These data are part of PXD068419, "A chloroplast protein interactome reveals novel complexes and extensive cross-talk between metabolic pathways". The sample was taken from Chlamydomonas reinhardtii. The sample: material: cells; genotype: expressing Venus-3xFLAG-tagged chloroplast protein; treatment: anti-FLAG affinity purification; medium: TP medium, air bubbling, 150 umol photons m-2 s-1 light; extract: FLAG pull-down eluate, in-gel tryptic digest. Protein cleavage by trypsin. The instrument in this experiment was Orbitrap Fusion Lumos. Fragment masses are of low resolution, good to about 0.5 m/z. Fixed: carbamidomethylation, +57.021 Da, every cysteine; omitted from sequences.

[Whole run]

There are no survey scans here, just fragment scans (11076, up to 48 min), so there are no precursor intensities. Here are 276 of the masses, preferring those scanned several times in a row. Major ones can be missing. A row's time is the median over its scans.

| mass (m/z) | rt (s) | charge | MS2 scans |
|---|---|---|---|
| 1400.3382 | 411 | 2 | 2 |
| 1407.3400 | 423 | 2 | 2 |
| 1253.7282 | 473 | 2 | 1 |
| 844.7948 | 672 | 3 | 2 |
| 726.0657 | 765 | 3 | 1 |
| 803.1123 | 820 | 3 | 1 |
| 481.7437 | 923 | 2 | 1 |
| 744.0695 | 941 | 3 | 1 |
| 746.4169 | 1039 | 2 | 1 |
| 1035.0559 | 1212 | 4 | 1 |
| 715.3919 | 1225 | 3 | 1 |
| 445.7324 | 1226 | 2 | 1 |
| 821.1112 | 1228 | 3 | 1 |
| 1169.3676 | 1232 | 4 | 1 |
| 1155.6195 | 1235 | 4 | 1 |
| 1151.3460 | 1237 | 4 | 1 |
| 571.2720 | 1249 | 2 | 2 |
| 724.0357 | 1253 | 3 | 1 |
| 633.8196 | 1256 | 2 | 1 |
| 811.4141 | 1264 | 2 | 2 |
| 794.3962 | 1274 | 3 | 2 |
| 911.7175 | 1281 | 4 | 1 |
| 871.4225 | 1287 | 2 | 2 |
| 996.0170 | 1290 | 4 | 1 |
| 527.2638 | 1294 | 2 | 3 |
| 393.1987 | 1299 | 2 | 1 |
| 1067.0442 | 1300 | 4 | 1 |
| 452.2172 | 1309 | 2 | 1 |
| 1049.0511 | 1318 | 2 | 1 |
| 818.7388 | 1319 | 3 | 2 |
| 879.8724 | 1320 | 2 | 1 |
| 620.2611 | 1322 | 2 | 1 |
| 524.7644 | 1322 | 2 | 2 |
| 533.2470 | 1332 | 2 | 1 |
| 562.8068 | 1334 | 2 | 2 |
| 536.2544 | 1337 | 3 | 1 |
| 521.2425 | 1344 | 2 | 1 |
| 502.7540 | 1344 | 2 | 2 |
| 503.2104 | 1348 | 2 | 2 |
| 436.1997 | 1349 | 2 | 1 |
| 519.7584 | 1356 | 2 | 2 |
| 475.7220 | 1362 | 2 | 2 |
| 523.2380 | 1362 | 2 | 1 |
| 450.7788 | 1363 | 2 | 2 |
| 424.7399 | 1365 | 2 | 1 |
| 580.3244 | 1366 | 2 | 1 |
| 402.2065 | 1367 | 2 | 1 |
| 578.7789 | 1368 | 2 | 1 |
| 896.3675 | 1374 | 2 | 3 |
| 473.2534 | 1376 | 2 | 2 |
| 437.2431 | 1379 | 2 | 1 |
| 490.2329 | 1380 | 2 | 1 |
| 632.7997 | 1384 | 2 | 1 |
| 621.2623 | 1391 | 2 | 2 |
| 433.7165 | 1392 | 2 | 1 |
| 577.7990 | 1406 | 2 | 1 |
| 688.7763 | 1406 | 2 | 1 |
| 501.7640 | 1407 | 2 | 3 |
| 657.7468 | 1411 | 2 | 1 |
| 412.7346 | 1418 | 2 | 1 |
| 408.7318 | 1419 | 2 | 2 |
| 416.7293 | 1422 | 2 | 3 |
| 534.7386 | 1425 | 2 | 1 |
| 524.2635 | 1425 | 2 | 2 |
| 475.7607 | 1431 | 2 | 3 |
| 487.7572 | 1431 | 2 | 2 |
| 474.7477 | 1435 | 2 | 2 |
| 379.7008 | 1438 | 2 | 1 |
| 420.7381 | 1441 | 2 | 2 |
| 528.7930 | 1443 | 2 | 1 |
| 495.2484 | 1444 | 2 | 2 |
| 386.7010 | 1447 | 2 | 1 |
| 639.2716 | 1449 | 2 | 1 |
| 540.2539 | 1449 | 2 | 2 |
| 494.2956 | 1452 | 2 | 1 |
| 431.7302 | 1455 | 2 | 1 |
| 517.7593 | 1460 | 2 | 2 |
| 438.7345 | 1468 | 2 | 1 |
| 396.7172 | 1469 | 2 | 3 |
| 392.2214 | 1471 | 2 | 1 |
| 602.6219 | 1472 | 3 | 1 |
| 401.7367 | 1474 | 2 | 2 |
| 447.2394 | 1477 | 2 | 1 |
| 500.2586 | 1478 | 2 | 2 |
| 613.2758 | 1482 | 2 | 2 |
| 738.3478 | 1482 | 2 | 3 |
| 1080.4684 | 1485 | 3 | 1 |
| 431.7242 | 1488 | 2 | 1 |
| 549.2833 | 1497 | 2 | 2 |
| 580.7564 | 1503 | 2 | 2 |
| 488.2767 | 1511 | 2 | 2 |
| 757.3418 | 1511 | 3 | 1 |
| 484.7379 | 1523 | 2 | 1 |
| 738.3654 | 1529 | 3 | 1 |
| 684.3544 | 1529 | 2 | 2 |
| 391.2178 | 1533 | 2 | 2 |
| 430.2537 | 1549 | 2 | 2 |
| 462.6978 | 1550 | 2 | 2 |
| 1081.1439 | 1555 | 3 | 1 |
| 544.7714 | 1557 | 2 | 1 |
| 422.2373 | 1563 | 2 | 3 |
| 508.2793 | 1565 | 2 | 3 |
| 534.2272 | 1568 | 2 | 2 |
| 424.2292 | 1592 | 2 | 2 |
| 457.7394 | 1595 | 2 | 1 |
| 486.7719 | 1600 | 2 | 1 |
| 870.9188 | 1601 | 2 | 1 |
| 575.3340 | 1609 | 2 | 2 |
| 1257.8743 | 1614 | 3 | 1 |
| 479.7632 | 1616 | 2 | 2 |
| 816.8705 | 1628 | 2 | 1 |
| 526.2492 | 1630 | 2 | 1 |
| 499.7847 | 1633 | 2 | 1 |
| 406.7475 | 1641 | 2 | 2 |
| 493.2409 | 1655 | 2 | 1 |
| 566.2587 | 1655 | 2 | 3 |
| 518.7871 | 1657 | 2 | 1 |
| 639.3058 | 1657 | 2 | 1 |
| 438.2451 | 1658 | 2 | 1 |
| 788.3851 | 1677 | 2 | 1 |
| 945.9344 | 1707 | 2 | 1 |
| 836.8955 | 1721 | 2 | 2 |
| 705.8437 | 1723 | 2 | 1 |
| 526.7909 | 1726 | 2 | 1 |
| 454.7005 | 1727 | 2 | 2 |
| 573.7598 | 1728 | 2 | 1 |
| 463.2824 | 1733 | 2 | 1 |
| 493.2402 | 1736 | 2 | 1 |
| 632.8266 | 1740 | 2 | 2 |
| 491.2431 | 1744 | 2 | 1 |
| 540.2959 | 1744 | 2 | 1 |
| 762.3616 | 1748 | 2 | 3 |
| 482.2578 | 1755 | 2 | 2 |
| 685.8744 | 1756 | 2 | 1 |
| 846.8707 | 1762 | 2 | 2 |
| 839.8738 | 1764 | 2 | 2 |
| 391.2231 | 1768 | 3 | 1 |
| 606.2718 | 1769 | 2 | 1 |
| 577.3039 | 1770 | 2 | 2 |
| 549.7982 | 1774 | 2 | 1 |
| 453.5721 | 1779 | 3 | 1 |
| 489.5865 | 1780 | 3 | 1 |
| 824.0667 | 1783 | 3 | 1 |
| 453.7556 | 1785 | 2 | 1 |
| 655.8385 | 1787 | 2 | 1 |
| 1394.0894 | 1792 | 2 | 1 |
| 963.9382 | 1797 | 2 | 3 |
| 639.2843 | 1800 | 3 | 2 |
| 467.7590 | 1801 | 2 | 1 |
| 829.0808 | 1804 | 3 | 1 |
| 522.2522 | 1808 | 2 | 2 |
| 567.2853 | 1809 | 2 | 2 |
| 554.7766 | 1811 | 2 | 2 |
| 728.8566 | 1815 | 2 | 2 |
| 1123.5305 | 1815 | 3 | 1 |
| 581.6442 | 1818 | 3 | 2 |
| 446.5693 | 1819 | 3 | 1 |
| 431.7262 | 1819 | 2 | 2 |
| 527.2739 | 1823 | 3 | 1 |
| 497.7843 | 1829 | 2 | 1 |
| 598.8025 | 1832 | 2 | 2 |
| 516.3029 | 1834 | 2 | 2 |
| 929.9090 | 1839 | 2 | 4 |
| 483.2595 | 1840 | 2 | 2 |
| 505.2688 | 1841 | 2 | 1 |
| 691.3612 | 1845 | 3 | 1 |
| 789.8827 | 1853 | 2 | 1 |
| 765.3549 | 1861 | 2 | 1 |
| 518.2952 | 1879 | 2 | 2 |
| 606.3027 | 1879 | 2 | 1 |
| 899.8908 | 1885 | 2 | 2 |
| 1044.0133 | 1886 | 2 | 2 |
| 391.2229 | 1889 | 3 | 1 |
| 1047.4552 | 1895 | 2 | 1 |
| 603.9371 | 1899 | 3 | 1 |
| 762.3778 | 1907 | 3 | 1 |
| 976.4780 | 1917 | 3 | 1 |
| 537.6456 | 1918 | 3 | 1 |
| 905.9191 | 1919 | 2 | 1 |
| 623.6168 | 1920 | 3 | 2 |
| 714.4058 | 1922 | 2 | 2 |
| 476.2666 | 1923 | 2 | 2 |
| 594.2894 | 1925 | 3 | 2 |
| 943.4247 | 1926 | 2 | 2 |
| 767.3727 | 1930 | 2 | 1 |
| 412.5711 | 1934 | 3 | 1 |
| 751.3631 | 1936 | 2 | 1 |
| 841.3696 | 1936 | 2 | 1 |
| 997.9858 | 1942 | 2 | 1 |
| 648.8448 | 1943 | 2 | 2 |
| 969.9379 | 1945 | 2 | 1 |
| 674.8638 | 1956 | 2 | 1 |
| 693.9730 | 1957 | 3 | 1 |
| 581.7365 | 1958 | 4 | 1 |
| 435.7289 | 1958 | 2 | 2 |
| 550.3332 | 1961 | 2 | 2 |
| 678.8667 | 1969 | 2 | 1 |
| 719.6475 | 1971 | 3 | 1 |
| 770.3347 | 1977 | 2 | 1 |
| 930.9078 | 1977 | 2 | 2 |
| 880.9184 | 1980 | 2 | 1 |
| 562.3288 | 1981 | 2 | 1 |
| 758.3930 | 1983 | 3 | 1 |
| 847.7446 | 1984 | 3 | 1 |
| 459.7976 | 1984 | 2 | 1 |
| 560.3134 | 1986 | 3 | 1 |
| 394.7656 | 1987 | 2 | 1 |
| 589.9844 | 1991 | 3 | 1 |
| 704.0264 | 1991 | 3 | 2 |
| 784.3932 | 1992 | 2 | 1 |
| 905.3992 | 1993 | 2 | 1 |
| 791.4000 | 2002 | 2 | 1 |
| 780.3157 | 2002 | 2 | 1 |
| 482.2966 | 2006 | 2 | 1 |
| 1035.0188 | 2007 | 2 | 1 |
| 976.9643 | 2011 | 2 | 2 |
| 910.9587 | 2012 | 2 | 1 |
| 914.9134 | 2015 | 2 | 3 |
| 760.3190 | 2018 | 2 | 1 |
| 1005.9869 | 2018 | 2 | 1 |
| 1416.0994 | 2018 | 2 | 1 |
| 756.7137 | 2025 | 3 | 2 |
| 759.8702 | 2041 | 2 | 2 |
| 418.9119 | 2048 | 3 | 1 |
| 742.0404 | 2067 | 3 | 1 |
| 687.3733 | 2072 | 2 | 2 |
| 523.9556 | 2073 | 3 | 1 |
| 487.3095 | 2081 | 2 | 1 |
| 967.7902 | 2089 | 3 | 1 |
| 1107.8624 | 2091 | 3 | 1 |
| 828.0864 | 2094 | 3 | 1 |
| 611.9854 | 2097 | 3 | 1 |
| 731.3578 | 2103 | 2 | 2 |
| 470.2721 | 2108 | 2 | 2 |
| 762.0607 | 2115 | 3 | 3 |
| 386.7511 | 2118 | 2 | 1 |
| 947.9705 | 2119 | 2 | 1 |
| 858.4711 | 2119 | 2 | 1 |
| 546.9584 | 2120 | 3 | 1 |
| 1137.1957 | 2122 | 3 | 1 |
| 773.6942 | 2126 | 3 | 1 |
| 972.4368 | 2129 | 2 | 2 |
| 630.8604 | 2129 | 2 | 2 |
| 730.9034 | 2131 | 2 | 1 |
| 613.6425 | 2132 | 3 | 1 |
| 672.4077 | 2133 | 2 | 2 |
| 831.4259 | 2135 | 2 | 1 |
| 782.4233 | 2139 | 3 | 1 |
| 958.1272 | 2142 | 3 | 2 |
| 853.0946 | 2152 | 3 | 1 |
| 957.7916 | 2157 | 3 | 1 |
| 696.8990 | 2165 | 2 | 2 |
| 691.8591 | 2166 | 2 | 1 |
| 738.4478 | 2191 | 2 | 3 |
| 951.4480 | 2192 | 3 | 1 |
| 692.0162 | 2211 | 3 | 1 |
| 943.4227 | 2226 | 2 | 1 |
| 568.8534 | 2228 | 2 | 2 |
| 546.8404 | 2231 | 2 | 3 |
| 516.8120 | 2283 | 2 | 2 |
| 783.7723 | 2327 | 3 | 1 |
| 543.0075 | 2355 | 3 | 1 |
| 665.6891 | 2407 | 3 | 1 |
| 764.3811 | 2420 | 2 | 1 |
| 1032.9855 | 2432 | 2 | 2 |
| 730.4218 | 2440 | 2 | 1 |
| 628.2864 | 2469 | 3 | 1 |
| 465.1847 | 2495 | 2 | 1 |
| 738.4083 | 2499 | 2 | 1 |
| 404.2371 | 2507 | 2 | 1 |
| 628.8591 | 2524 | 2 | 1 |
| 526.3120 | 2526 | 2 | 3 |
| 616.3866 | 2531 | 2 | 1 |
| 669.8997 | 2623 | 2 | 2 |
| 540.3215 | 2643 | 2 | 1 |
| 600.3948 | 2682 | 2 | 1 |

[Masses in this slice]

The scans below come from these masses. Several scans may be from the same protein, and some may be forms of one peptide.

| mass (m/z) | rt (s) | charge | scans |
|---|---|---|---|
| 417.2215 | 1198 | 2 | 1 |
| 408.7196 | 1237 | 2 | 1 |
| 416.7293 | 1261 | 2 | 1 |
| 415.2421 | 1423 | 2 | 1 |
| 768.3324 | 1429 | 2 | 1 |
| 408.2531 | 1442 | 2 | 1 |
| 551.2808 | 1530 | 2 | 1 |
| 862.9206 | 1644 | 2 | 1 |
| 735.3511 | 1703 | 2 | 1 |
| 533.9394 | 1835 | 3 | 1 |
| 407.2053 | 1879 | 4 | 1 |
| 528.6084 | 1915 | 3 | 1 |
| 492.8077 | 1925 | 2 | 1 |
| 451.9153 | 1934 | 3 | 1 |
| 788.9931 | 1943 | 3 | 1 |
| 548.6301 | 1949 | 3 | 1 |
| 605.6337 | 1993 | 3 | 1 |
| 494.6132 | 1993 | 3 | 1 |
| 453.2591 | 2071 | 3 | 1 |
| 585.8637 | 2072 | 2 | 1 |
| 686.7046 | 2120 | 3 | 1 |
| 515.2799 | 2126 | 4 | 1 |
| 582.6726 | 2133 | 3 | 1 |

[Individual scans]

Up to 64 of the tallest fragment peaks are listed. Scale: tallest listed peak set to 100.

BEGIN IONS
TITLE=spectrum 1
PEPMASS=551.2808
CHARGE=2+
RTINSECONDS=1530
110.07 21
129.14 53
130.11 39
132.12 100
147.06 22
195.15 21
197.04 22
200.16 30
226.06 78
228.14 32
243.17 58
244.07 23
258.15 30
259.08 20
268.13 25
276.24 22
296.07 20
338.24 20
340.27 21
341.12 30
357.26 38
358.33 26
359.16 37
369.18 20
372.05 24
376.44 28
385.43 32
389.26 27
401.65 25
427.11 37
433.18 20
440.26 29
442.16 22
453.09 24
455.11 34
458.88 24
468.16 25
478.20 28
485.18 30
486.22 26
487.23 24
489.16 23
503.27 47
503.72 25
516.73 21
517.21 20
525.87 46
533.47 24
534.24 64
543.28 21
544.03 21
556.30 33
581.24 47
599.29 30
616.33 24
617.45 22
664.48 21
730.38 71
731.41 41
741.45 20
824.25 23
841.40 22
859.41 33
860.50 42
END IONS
Assignments:
m/z 147.06: y1
m/z 276.24: y2
m/z 389.26: y3
m/z 503.27: y4
m/z 616.33: y5
m/z 730.38: y6
m/z 859.41: y7
m/z 243.17: b2
m/z 372.05: b3
m/z 599.29: b5
m/z 129.14: y1-H2O
m/z 841.40: y7-H2O
m/z 226.06: b2-NH3
m/z 468.16: b4-H2O
m/z 581.24: b5-H2O
m/z 731.41: y6 isotope
ID: NQENINLEK
Confidence: secure

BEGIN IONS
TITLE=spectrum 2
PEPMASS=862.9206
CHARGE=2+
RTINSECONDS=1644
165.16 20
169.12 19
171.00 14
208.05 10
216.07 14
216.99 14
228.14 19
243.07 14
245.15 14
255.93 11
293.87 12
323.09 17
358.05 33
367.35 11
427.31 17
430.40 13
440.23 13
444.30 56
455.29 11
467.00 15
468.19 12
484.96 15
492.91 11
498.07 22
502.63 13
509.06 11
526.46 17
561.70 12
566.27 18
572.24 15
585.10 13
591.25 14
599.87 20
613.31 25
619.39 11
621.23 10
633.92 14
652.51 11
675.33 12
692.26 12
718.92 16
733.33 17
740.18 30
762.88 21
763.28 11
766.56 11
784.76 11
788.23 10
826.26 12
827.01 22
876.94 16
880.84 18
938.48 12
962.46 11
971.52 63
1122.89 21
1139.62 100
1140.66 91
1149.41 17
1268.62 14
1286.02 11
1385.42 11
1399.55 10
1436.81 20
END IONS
Assignments:
m/z 444.30: y4
m/z 971.52: y9
m/z 1139.62: y11
m/z 1268.62: y12
m/z 243.07: b2
m/z 358.05: b3
m/z 938.48: b9
m/z 427.31: y4-NH3
m/z 1140.66: y11 isotope
ID: LEDVEPAPSDEVPATR
Confidence: probable

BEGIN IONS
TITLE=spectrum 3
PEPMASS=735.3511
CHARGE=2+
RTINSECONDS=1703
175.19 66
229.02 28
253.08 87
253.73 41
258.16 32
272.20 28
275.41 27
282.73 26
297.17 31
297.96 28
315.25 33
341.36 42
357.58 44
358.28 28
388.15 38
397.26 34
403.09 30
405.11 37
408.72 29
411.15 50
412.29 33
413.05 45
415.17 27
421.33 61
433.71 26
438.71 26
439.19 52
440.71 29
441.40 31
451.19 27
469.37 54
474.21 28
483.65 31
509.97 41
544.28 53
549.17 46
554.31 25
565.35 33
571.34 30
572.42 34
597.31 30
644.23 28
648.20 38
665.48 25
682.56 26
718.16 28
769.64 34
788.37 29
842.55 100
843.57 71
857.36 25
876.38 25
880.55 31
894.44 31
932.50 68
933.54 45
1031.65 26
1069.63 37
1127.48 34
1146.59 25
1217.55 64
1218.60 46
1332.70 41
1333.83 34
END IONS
Assignments:
m/z 175.19: y1
m/z 572.42: y5
m/z 788.37: y7
m/z 438.71: y8 2+
m/z 932.50: y9
m/z 1031.65: y10
m/z 1146.59: y11
m/z 1217.55: y12
m/z 1332.70: y13
m/z 253.08: b2
m/z 439.19: b4
m/z 411.15: a4
m/z 554.31: y5-H2O or b11-H2O 2+
m/z 933.54: y9 isotope
m/z 1218.60: y12 isotope
m/z 1333.83: y13 isotope
ID: HDADVGSSEVQVAR
Confidence: secure

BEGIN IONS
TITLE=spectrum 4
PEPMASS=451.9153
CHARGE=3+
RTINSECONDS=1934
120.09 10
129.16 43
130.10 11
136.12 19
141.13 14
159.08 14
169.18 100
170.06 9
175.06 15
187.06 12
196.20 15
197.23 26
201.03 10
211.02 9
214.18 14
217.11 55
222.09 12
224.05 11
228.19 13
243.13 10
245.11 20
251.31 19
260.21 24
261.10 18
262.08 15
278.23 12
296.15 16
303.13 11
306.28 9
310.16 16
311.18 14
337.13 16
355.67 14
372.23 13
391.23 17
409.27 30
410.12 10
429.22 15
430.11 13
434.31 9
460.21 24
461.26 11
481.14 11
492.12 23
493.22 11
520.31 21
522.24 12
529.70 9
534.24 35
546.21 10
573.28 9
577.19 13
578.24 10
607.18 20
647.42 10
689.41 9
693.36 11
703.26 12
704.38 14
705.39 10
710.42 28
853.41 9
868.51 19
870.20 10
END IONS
Assignments:
m/z 261.10: y2
m/z 460.21: y4
m/z 710.42: y6
m/z 355.67: y6 2+
m/z 868.51: y8
m/z 245.11: b2
m/z 129.16: y1-H2O
m/z 243.13: y2-H2O
m/z 217.11: a2
m/z 391.23: y7 2+ or b7 2+
m/z 573.28: y5 or b5
ID: IMQISAHLAQNK
Confidence: secure

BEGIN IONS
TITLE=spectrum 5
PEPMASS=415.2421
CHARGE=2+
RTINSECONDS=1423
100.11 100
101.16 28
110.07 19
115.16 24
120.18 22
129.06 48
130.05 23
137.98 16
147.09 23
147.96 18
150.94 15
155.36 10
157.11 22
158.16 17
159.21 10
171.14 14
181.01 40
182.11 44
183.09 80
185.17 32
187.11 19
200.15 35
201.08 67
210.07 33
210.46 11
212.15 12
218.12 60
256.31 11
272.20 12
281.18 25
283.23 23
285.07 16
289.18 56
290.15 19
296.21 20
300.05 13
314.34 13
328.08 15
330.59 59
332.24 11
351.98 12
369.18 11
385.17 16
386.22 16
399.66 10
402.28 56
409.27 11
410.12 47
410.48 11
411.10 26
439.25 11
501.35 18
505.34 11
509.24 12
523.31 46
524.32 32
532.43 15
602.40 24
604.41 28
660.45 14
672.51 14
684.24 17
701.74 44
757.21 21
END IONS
Assignments:
m/z 147.09: y1
m/z 218.12: y2
m/z 289.18: y3
m/z 402.28: y4
m/z 602.40: y6
m/z 129.06: y1-H2O
m/z 272.20: y3-NH3
m/z 210.07: b2-H2O
m/z 281.18: b3-H2O
m/z 523.31: b5-H2O
m/z 200.15: a2
ID: QVAEIAAK
Confidence: secure

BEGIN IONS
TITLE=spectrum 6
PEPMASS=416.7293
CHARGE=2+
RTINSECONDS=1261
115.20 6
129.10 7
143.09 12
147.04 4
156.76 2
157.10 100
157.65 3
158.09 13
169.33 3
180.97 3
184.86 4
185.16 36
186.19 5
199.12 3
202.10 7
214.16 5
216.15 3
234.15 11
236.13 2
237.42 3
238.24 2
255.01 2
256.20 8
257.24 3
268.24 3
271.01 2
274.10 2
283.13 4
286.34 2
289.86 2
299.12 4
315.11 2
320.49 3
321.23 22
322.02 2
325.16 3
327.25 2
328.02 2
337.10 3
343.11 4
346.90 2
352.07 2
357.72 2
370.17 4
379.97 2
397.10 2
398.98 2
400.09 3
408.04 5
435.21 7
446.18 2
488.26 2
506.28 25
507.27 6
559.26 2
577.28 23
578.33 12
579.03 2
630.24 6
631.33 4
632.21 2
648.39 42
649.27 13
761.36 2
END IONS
Assignments:
m/z 147.04: y1
m/z 234.15: y2
m/z 321.23: y3
m/z 435.21: y4
m/z 506.28: y5
m/z 577.28: y6
m/z 648.39: y7
m/z 185.16: b2
m/z 256.20: b3
m/z 327.25: b4
m/z 129.10: y1-H2O
m/z 216.15: y2-H2O
m/z 488.26: y5-H2O
m/z 559.26: y6-H2O
m/z 157.10: a2
m/z 507.27: y5 isotope
m/z 578.33: y6 isotope
m/z 649.27: y7 isotope
ID: ALAAANSSK
Confidence: secure

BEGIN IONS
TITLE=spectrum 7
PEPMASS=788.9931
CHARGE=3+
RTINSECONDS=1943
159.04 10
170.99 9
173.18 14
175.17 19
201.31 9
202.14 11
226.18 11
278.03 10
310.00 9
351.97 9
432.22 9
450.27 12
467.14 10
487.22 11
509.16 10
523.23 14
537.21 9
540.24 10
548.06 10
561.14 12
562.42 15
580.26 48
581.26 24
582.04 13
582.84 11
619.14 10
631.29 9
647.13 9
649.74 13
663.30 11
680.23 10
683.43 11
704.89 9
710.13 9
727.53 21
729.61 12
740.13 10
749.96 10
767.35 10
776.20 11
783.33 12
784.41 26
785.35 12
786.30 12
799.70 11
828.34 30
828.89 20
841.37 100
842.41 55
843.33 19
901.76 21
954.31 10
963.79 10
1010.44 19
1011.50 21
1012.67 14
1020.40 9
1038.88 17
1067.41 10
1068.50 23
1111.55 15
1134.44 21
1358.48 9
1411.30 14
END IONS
Assignments:
m/z 175.17: y1
m/z 509.16: y5
m/z 680.23: y8
m/z 1358.48: y16
m/z 1111.55: y25 2+
m/z 619.14: b13 2+
m/z 1038.88: b24 2+
m/z 663.30: y8-NH3
ID: AAGTTDM[Oxidation]LDGGDDGGGGGYGGGGYGGR picked at isotope +1
Confidence: uncertain

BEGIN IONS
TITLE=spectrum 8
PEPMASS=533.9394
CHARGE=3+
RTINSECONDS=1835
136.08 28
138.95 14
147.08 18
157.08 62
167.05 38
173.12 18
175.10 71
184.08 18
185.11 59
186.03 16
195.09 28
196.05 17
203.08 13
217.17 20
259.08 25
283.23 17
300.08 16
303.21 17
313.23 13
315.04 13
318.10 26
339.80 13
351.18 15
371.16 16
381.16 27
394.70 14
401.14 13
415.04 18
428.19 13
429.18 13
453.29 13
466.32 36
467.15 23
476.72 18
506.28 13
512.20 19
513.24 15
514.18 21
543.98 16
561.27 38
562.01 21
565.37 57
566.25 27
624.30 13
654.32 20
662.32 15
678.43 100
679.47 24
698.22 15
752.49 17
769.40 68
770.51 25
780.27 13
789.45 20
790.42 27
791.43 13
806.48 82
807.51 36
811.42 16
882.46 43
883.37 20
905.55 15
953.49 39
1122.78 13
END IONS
Assignments:
m/z 175.10: y1
m/z 303.21: y2
m/z 466.32: y3
m/z 565.37: y4
m/z 283.23: y4 2+
m/z 678.43: y5
m/z 806.48: y6
m/z 905.55: y7
m/z 453.29: y7 2+
m/z 561.27: y9 2+
m/z 662.32: y11 2+
m/z 157.08: y1-H2O
m/z 789.45: y6-NH3
m/z 259.08: b2-H2O
m/z 136.08: imm Y
m/z 679.47: y5 isotope
m/z 807.51: y6 isotope
ID: EM[Oxidation]TTDTVQIVYKR
Confidence: secure

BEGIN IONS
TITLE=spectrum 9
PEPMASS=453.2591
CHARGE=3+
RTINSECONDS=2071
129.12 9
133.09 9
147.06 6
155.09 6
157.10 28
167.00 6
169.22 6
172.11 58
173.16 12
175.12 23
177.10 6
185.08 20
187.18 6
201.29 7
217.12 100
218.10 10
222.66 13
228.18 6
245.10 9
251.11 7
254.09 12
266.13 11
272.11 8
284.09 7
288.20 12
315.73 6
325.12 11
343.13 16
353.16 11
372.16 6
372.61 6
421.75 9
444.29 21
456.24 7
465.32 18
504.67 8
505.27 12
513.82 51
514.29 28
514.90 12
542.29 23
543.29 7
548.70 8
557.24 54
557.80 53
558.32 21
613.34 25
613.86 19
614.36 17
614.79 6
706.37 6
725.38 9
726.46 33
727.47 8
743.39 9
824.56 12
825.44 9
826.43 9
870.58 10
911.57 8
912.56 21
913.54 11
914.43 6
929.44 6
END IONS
Assignments:
m/z 175.12: y1
m/z 288.20: y2
m/z 444.29: y3
m/z 222.66: y3 2+
m/z 315.73: y5 2+
m/z 743.39: y6
m/z 421.75: y7 2+
m/z 929.44: y8
m/z 465.32: y8 2+
m/z 513.82: y9 2+
m/z 343.13: y9 3+
m/z 557.24: y10 2+
m/z 613.86: y11 2+
m/z 245.10: b2
m/z 157.10: y1-H2O
m/z 542.29: y4-NH3
m/z 613.34: y5-NH3
m/z 911.57: y8-H2O
m/z 456.24: y8-H2O 2+
m/z 217.12: a2
m/z 543.29: y4-NH3 isotope
ID: MISPSVLADRLR
Confidence: secure

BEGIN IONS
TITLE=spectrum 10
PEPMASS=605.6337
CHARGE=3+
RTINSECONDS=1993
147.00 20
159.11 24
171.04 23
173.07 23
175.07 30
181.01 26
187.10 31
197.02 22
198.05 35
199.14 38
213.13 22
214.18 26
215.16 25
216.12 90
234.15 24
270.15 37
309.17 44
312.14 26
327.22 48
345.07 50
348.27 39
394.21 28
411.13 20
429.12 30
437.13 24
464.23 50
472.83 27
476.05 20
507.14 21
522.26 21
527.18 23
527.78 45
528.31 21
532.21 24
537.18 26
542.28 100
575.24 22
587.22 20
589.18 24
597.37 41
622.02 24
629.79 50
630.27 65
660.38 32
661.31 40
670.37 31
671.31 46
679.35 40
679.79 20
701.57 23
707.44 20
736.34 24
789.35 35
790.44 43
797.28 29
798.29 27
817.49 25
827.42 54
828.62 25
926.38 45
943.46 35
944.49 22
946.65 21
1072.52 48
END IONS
Assignments:
m/z 147.00: y1
m/z 234.15: y2
m/z 348.27: y3
m/z 542.28: y5
m/z 670.37: y6
m/z 943.46: y8
m/z 1072.52: y9
m/z 537.18: y9 2+
m/z 630.27: y10 2+
m/z 679.35: y11 2+
m/z 736.34: y12 2+
m/z 345.07: b3
m/z 159.11: imm W
m/z 944.49: y8 isotope
ID: [Acetyl]-SSQLVWECIKGHNSK
Confidence: secure

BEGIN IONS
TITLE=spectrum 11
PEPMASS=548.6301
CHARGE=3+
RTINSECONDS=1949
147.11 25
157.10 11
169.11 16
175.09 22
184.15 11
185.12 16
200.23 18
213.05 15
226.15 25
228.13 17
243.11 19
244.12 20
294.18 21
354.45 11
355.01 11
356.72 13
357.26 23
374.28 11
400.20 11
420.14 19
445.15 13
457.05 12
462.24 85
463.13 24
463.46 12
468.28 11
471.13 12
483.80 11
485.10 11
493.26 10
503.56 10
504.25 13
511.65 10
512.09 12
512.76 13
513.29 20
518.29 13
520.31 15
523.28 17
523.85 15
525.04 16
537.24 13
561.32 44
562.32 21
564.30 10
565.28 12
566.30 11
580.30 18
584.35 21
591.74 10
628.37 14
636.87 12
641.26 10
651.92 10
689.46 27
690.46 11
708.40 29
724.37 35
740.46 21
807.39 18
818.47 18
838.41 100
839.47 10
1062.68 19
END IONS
Relative to scan 1, the neutral mass is about 542.32 Da heavier. The peaks in common include scan 1's b2 and y1. Moved by the same mass: scan 1's y2 to 818.47 (y7 here).
Assignments:
m/z 147.11: y1
m/z 294.18: y2
m/z 462.24: y4
m/z 561.32: y5
m/z 689.46: y6
m/z 818.47: y7
m/z 523.28: y9 2+
m/z 580.30: y10 2+
m/z 636.87: y11 2+
m/z 243.11: b2
m/z 591.74: b10 2+
m/z 463.13: y4 isotope
m/z 562.32: y5 isotope
m/z 690.46: y6 isotope
ID: NQENINLEKVPAFK
Confidence: secure

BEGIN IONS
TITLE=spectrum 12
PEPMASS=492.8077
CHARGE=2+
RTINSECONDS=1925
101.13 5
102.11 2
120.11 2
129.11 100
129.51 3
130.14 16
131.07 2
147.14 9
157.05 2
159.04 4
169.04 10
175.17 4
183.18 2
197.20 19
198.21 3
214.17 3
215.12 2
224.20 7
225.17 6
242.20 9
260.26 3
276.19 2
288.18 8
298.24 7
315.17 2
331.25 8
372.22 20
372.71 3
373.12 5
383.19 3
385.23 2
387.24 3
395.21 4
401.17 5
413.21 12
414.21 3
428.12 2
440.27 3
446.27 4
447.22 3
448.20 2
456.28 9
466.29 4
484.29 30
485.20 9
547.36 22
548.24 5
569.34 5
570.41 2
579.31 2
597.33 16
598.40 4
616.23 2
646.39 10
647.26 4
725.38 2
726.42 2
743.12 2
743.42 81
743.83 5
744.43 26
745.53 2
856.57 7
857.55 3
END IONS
Assignments:
m/z 147.14: y1
m/z 260.26: y2
m/z 331.25: y3
m/z 446.27: y4
m/z 547.36: y5
m/z 646.39: y6
m/z 743.42: y7
m/z 372.22: y7 2+
m/z 856.57: y8
m/z 242.20: b2
m/z 129.11: y1-H2O
m/z 224.20: b2-H2O
m/z 101.13: a1
m/z 214.17: a2
m/z 548.24: y5 isotope
m/z 647.26: y6 isotope
m/z 857.55: y8 isotope
ID: KLPVTDAIK
Confidence: secure

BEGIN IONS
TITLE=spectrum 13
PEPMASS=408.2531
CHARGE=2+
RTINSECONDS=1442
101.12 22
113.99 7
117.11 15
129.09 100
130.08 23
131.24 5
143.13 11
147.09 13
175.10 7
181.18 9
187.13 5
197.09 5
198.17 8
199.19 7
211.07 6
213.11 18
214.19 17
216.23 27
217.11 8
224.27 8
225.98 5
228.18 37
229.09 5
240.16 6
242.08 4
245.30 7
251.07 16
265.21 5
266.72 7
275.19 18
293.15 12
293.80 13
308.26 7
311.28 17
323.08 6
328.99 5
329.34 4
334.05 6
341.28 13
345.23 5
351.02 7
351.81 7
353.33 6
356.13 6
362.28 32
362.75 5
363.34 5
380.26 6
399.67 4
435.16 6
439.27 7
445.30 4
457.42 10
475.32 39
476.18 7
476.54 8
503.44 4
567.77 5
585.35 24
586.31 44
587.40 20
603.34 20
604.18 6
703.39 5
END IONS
Assignments:
m/z 147.09: y1
m/z 362.28: y3
m/z 475.32: y4
m/z 603.34: y5
m/z 213.11: b2
m/z 341.28: b3
m/z 129.09: y1-H2O
m/z 216.23: y2-H2O
m/z 345.23: y3-NH3
m/z 585.35: y5-H2O
m/z 586.31: y5-NH3
m/z 476.18: y4 isotope
m/z 587.40: y5-NH3 isotope
m/z 604.18: y5 isotope
ID: IVQLQSK
Confidence: probable

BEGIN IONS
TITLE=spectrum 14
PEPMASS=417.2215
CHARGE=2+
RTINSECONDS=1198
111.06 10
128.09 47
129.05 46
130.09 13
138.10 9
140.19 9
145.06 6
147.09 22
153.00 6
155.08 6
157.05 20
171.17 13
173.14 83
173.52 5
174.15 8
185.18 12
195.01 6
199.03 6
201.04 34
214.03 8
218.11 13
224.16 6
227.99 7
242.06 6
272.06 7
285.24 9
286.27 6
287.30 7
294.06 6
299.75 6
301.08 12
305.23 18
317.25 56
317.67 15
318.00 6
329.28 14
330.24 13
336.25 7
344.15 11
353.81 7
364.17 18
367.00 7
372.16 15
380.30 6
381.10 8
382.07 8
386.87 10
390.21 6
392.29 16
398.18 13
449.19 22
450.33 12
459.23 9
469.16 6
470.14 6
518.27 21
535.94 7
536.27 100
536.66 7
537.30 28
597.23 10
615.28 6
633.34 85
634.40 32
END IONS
Assignments:
m/z 147.09: y1
m/z 218.11: y2
m/z 305.23: y3
m/z 392.29: y4
m/z 449.19: y5
m/z 536.27: y6
m/z 633.34: y7
m/z 317.25: y7 2+
m/z 201.04: b2
m/z 518.27: y6-H2O
m/z 615.28: y7-H2O
m/z 173.14: a2
m/z 634.40: y7 isotope
ID: VTPSGSSAK
Confidence: secure

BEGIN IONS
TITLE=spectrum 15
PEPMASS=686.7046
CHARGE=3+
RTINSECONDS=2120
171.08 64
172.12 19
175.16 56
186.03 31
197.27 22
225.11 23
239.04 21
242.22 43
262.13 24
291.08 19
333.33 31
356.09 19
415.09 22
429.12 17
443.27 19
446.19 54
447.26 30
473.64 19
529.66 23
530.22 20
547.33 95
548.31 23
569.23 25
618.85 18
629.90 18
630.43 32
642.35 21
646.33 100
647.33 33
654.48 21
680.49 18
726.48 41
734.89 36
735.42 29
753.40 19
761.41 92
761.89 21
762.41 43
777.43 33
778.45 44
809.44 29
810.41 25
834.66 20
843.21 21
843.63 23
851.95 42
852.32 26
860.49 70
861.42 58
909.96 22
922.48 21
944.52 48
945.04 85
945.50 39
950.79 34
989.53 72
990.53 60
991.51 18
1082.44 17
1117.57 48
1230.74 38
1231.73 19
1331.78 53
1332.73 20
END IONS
Assignments:
m/z 175.16: y1
m/z 333.33: y3
m/z 446.19: y4
m/z 547.33: y5
m/z 646.33: y6
m/z 761.41: y7
m/z 860.49: y8
m/z 989.53: y9
m/z 1117.57: y10
m/z 1230.74: y11
m/z 1331.78: y12
m/z 734.89: y13 2+
m/z 778.45: y14 2+
m/z 851.95: y15 2+
m/z 944.52: y17 2+
m/z 171.08: b2
m/z 242.22: b3
m/z 356.09: b4
m/z 530.22: y5-NH3
m/z 843.21: y15-H2O 2+
m/z 548.31: y5 isotope
m/z 647.33: y6 isotope
m/z 1231.73: y11 isotope
m/z 1332.73: y12 isotope
ID: AVANFSHTLKEVDVTLSAR
Confidence: secure

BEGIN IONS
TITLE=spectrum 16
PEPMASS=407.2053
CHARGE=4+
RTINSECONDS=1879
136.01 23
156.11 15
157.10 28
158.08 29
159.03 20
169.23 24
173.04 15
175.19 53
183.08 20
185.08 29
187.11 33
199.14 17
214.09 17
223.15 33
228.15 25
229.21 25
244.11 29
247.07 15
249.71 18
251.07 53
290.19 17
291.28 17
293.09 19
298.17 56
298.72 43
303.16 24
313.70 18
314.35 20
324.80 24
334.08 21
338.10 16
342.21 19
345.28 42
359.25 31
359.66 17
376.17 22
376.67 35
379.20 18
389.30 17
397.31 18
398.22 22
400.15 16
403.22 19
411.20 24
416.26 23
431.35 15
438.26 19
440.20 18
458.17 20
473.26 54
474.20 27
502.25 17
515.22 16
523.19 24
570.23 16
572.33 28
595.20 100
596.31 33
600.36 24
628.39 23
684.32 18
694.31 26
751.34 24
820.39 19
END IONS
Against scan 3, the neutral mass is about 156.10 Da heavier. The peaks in common include scan 3's y1, y5 and y8 2+. Moved by the same mass: scan 3's b4 to 595.20 (b5 here).
Assignments:
m/z 175.19: y1
m/z 345.28: y3
m/z 473.26: y4
m/z 572.33: y5
m/z 438.26: y8 2+
m/z 595.20: b5
m/z 298.17: b5 2+
m/z 694.31: b6
m/z 751.34: b7
m/z 376.67: b7 2+
m/z 251.07: b7 3+
m/z 157.10: y1-H2O
m/z 158.08: y1-NH3
m/z 228.15: y2-H2O
m/z 684.32: y6-NH3
m/z 820.39: b8-H2O
m/z 596.31: b5 isotope
ID: RHDADVGSSEVQVAR
Confidence: secure

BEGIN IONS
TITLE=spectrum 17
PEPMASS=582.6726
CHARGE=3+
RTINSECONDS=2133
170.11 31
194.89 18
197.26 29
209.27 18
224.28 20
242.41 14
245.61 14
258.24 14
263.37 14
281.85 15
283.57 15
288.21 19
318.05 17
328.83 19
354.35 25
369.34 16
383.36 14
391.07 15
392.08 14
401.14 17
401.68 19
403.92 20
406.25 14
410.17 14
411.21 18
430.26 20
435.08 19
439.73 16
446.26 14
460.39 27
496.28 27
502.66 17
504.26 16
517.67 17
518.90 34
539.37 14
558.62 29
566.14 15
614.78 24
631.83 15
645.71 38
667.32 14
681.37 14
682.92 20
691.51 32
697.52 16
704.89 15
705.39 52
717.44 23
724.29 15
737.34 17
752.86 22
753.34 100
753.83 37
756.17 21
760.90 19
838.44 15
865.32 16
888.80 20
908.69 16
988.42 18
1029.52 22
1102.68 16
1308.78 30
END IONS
Against scan 12, this peptide measures about 761.40 Da heavier. Moved by the same mass, divided by the ion's charge: that scan's y1 to 908.69 (y7 here), y5 to 1308.78 (y11 here), y7 2+ to 753.34 (y13 2+ here).
Assignments:
m/z 504.26: y4
m/z 667.32: y5
m/z 908.69: y7
m/z 1308.78: y11
m/z 753.34: y13 2+
m/z 170.11: b3 2+
m/z 539.37: b5
m/z 838.44: b8
m/z 258.24: y2-H2O
m/z 354.35: b7-H2O 2+
ID: KLPVTDAIKLYVEEK
Confidence: probable

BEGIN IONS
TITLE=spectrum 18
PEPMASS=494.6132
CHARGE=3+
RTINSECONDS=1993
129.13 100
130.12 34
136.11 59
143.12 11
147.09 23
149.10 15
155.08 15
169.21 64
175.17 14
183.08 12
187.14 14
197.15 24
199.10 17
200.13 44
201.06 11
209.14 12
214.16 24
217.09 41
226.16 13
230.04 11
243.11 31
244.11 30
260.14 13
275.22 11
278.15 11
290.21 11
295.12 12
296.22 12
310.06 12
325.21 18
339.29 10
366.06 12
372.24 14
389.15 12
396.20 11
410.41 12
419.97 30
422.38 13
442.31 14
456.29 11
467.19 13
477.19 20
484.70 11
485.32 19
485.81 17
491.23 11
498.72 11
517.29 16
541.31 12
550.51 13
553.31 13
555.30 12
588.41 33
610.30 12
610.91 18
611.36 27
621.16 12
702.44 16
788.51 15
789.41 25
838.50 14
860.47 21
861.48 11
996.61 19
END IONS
Compared with scan 4, the neutral mass is about 128.09 Da heavier. Shifted by that mass, divided by the ion's charge: scan 4's y2 to 389.15 (y3 here), y4 to 588.41 (y5 here), y6 to 838.50 (y7 here), y6 2+ to 419.97 (y7 2+ here), y8 to 996.61 (y9 here).
Assignments:
m/z 147.09: y1
m/z 275.22: y2
m/z 389.15: y3
m/z 517.29: y4
m/z 588.41: y5
m/z 838.50: y7
m/z 419.97: y7 2+
m/z 996.61: y9
m/z 498.72: y9 2+
m/z 129.13: y1-H2O
m/z 372.24: y3-NH3
m/z 217.09: a2
m/z 555.30: y10 2+ or b5-H2O
ID: IMQISAHLAQNKK
Confidence: secure

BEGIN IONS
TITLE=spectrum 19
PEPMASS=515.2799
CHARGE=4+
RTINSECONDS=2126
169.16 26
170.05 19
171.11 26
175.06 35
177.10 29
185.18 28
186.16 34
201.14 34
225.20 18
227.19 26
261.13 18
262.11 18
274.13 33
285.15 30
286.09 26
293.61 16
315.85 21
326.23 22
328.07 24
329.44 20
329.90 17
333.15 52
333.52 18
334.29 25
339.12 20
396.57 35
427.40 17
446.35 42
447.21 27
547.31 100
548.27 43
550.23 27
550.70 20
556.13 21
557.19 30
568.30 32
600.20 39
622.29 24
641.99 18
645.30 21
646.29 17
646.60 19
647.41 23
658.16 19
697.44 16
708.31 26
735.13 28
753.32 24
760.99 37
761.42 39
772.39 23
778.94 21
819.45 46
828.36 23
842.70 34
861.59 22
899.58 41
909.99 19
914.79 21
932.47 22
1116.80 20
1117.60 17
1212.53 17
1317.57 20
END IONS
Same neutral mass as scan 15, in a different charge state and at about the same time. Recurring here: that scan's b2, y1, y3, y4, y5, y7 and y13 2+.
Assignments:
m/z 175.06: y1
m/z 333.15: y3
m/z 446.35: y4
m/z 547.31: y5
m/z 274.13: y5 2+
m/z 761.42: y7
m/z 735.13: y13 2+
m/z 568.30: y15 3+
m/z 171.11: b2
m/z 828.36: b8
m/z 600.20: b11 2+
m/z 339.12: b4-NH3
m/z 548.27: y5 isotope
ID: AVANFSHTLKEVDVTLSAR
Confidence: secure

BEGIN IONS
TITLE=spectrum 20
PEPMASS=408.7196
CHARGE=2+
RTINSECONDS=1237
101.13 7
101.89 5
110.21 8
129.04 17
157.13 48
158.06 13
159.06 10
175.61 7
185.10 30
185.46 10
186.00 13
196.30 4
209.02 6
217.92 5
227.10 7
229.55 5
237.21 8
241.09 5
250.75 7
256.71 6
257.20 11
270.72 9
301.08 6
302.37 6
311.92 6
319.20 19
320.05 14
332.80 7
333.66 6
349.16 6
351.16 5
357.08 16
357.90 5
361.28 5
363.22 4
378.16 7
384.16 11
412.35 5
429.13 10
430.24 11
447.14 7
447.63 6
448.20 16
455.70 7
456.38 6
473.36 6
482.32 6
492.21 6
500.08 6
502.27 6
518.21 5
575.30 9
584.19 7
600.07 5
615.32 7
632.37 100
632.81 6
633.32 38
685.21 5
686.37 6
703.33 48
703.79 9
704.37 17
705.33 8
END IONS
Assignments:
m/z 319.20: y3
m/z 518.21: y5
m/z 575.30: y6
m/z 632.37: y7
m/z 703.33: y8
m/z 185.10: b2
m/z 430.24: y4-NH3
m/z 615.32: y7-NH3
m/z 686.37: y8-NH3
m/z 157.13: a2
ID: LAGGAQSGR
Confidence: secure

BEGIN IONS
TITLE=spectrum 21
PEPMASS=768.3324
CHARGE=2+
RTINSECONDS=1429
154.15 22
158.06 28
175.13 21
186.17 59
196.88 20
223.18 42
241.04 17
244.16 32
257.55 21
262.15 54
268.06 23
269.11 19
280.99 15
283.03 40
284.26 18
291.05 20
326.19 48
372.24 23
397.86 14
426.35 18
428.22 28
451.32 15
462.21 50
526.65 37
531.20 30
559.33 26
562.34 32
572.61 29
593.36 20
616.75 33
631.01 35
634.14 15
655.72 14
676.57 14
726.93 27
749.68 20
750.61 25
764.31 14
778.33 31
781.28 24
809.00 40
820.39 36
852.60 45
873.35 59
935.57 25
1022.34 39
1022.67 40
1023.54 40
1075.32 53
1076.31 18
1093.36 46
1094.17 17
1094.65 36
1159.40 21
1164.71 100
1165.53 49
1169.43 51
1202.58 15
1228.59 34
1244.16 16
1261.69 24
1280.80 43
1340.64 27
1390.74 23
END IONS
Assignments:
m/z 175.13: y1
m/z 262.15: y2
m/z 462.21: y4
m/z 676.57: y6
m/z 820.39: y8
m/z 935.57: y9
m/z 1022.67: y10
m/z 1093.36: y11
m/z 1164.71: y12
m/z 186.17: b2
m/z 372.24: b4
m/z 426.35: b5-NH3
m/z 158.06: a2 or y1-NH3
m/z 1094.17: y11 isotope
m/z 1165.53: y12 isotope
ID: NAADAASDGSDVEASR
Confidence: secure

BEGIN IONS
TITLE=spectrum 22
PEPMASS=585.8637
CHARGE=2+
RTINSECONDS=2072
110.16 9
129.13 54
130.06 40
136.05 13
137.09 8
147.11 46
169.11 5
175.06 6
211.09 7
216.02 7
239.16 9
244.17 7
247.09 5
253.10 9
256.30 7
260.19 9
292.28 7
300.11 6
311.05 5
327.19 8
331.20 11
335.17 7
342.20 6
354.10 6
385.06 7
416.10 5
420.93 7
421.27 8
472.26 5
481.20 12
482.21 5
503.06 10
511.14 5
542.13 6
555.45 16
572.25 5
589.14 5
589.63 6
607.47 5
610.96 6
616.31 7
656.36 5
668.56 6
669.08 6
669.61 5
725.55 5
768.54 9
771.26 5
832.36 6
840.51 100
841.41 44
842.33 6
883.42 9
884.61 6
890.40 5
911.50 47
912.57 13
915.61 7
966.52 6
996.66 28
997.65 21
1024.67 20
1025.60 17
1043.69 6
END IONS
Assignments:
m/z 147.11: y1
m/z 260.19: y2
m/z 331.20: y3
m/z 616.31: y6
m/z 915.61: y9
m/z 256.30: b2
m/z 555.45: b5
m/z 668.56: b6
m/z 725.55: b7
m/z 840.51: b8
m/z 911.50: b9
m/z 1024.67: b10
m/z 129.13: y1-H2O
m/z 239.16: b2-NH3
m/z 996.66: a10
m/z 841.41: b8 isotope
m/z 912.57: b9 isotope
m/z 1025.60: b10 isotope
ID: VRISVLGDALK
Confidence: secure

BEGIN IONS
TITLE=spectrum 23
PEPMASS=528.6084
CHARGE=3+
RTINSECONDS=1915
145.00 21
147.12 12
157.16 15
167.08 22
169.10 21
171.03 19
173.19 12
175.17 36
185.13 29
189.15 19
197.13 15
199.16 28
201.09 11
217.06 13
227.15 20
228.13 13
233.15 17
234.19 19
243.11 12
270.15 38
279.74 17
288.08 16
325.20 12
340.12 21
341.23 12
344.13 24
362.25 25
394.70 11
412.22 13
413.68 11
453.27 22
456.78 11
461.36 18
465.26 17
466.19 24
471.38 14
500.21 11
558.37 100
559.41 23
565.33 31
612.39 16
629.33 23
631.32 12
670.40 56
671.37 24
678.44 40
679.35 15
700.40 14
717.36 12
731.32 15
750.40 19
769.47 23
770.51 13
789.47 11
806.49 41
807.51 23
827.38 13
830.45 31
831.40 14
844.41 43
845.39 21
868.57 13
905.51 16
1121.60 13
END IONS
Relative to scan 8, this peptide measures about 15.99 Da lighter. Recurring here: that scan's y1, y3, y4, y5, y6, y7 and y7 2+.
Assignments:
m/z 175.17: y1
m/z 466.19: y3
m/z 565.33: y4
m/z 678.44: y5
m/z 806.49: y6
m/z 905.51: y7
m/z 453.27: y7 2+
m/z 1121.60: y9
m/z 362.25: b3
m/z 340.12: b6 2+
m/z 157.16: y1-H2O
m/z 789.47: y6-NH3
m/z 243.11: b2-H2O
m/z 344.13: b3-H2O
m/z 233.15: a2
m/z 807.51: y6 isotope
ID: EMTTDTVQIVYKR
Confidence: secure

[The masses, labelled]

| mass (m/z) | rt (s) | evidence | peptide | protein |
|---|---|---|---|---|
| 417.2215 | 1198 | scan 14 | VTPSGSSAK | Small ribosomal subunit protein uS17 N-terminal domain-containing protein (A8JHC3) |
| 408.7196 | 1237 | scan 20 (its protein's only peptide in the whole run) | LAGGAQSGR | ABC transporter domain-containing protein (A0A2K3DH98) (rests on one peptide) |
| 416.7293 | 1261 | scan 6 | ALAAANSSK | 40S ribosomal protein S25 (A8IZ36) |
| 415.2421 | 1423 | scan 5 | QVAEIAAK | Large ribosomal subunit protein uL11c (A8ICE4) |
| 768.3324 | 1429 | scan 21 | NAADAASDGSDVEASR | PROP1-like PPR domain-containing protein (A0A2K3DQS0) |
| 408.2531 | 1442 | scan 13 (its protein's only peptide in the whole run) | IVQLQSK | Protein kinase domain-containing protein (A0A2K3E252) (rests on one peptide) |
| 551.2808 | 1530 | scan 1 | NQENINLEK | 30S ribosomal protein S15 (A8HWZ8) |
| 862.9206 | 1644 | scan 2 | LEDVEPAPSDEVPATR | PROP1-like PPR domain-containing protein (A0A2K3DQS0) |
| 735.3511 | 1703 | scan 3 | HDADVGSSEVQVAR | 30S ribosomal protein S15 (A8HWZ8) |
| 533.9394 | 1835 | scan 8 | EM[Oxidation]TTDTVQIVYKR | Sigma 54 modulation/S30EA ribosomal protein C-terminal domain-containing protein (A0A2K3DSW0) |
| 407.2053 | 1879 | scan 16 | RHDADVGSSEVQVAR | 30S ribosomal protein S15 (A8HWZ8) |
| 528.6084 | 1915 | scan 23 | EMTTDTVQIVYKR | Sigma 54 modulation/S30EA ribosomal protein C-terminal domain-containing protein (A0A2K3DSW0) |
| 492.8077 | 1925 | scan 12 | KLPVTDAIK | Sigma 54 modulation/S30EA ribosomal protein C-terminal domain-containing protein (A0A2K3DSW0) |
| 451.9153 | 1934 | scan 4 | IMQISAHLAQNK | 30S ribosomal protein S15 (A8HWZ8) |
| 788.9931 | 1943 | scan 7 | AAGTTDM[Oxidation]LDGGDDGGGGGYGGGGYGGR picked at isotope +1 (only a guess) | - |
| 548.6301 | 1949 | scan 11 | NQENINLEKVPAFK | 30S ribosomal protein S15 (A8HWZ8) |
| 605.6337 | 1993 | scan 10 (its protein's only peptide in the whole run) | [Acetyl]-SSQLVWECIKGHNSK | Ribosomal eL28/Mak16 domain-containing protein (A0A2K3D7C4) (rests on one peptide) |
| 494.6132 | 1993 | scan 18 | IMQISAHLAQNKK | 30S ribosomal protein S15 (A8HWZ8) |
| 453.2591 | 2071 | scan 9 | MISPSVLADRLR | 40S ribosomal protein S25 (A8IZ36) |
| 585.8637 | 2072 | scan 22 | VRISVLGDALK | Uncharacterized protein (A8JE07) |
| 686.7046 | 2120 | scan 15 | AVANFSHTLKEVDVTLSAR | Sigma 54 modulation/S30EA ribosomal protein C-terminal domain-containing protein (A0A2K3DSW0) |
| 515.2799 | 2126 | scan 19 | AVANFSHTLKEVDVTLSAR | Sigma 54 modulation/S30EA ribosomal protein C-terminal domain-containing protein (A0A2K3DSW0) |
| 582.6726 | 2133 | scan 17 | KLPVTDAIKLYVEEK | Sigma 54 modulation/S30EA ribosomal protein C-terminal domain-containing protein (A0A2K3DSW0) |

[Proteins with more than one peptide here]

- Scans 1, 3, 4, 11, 16 and 18: 6 peptides of 30S ribosomal protein S15 (CHLRE_06g264300v5, A8HWZ8). These scans cover residues 38-66 and 71-83 of its 141 residues.
- Scans 2 and 21: 2 peptides of PROP1-like PPR domain-containing protein (CHLRE_06g298300v5, A0A2K3DQS0). These scans cover residues 35-50 and 967-982 of its 1435 residues.
- Scans 6 and 9: 2 peptides of 40S ribosomal protein S25 (CHLRE_08g382500v5, A8IZ36). These scans cover residues 13-21 and 59-70 of its 107 residues.
- Scans 8, 12, 15, 17, 19 and 23: 4 peptides of Sigma 54 modulation/S30EA ribosomal protein C-terminal domain-containing protein (CHLRE_05g237450v5, A0A2K3DSW0). These scans cover residues 78-92, 96-114 and 259-271 of its 285 residues.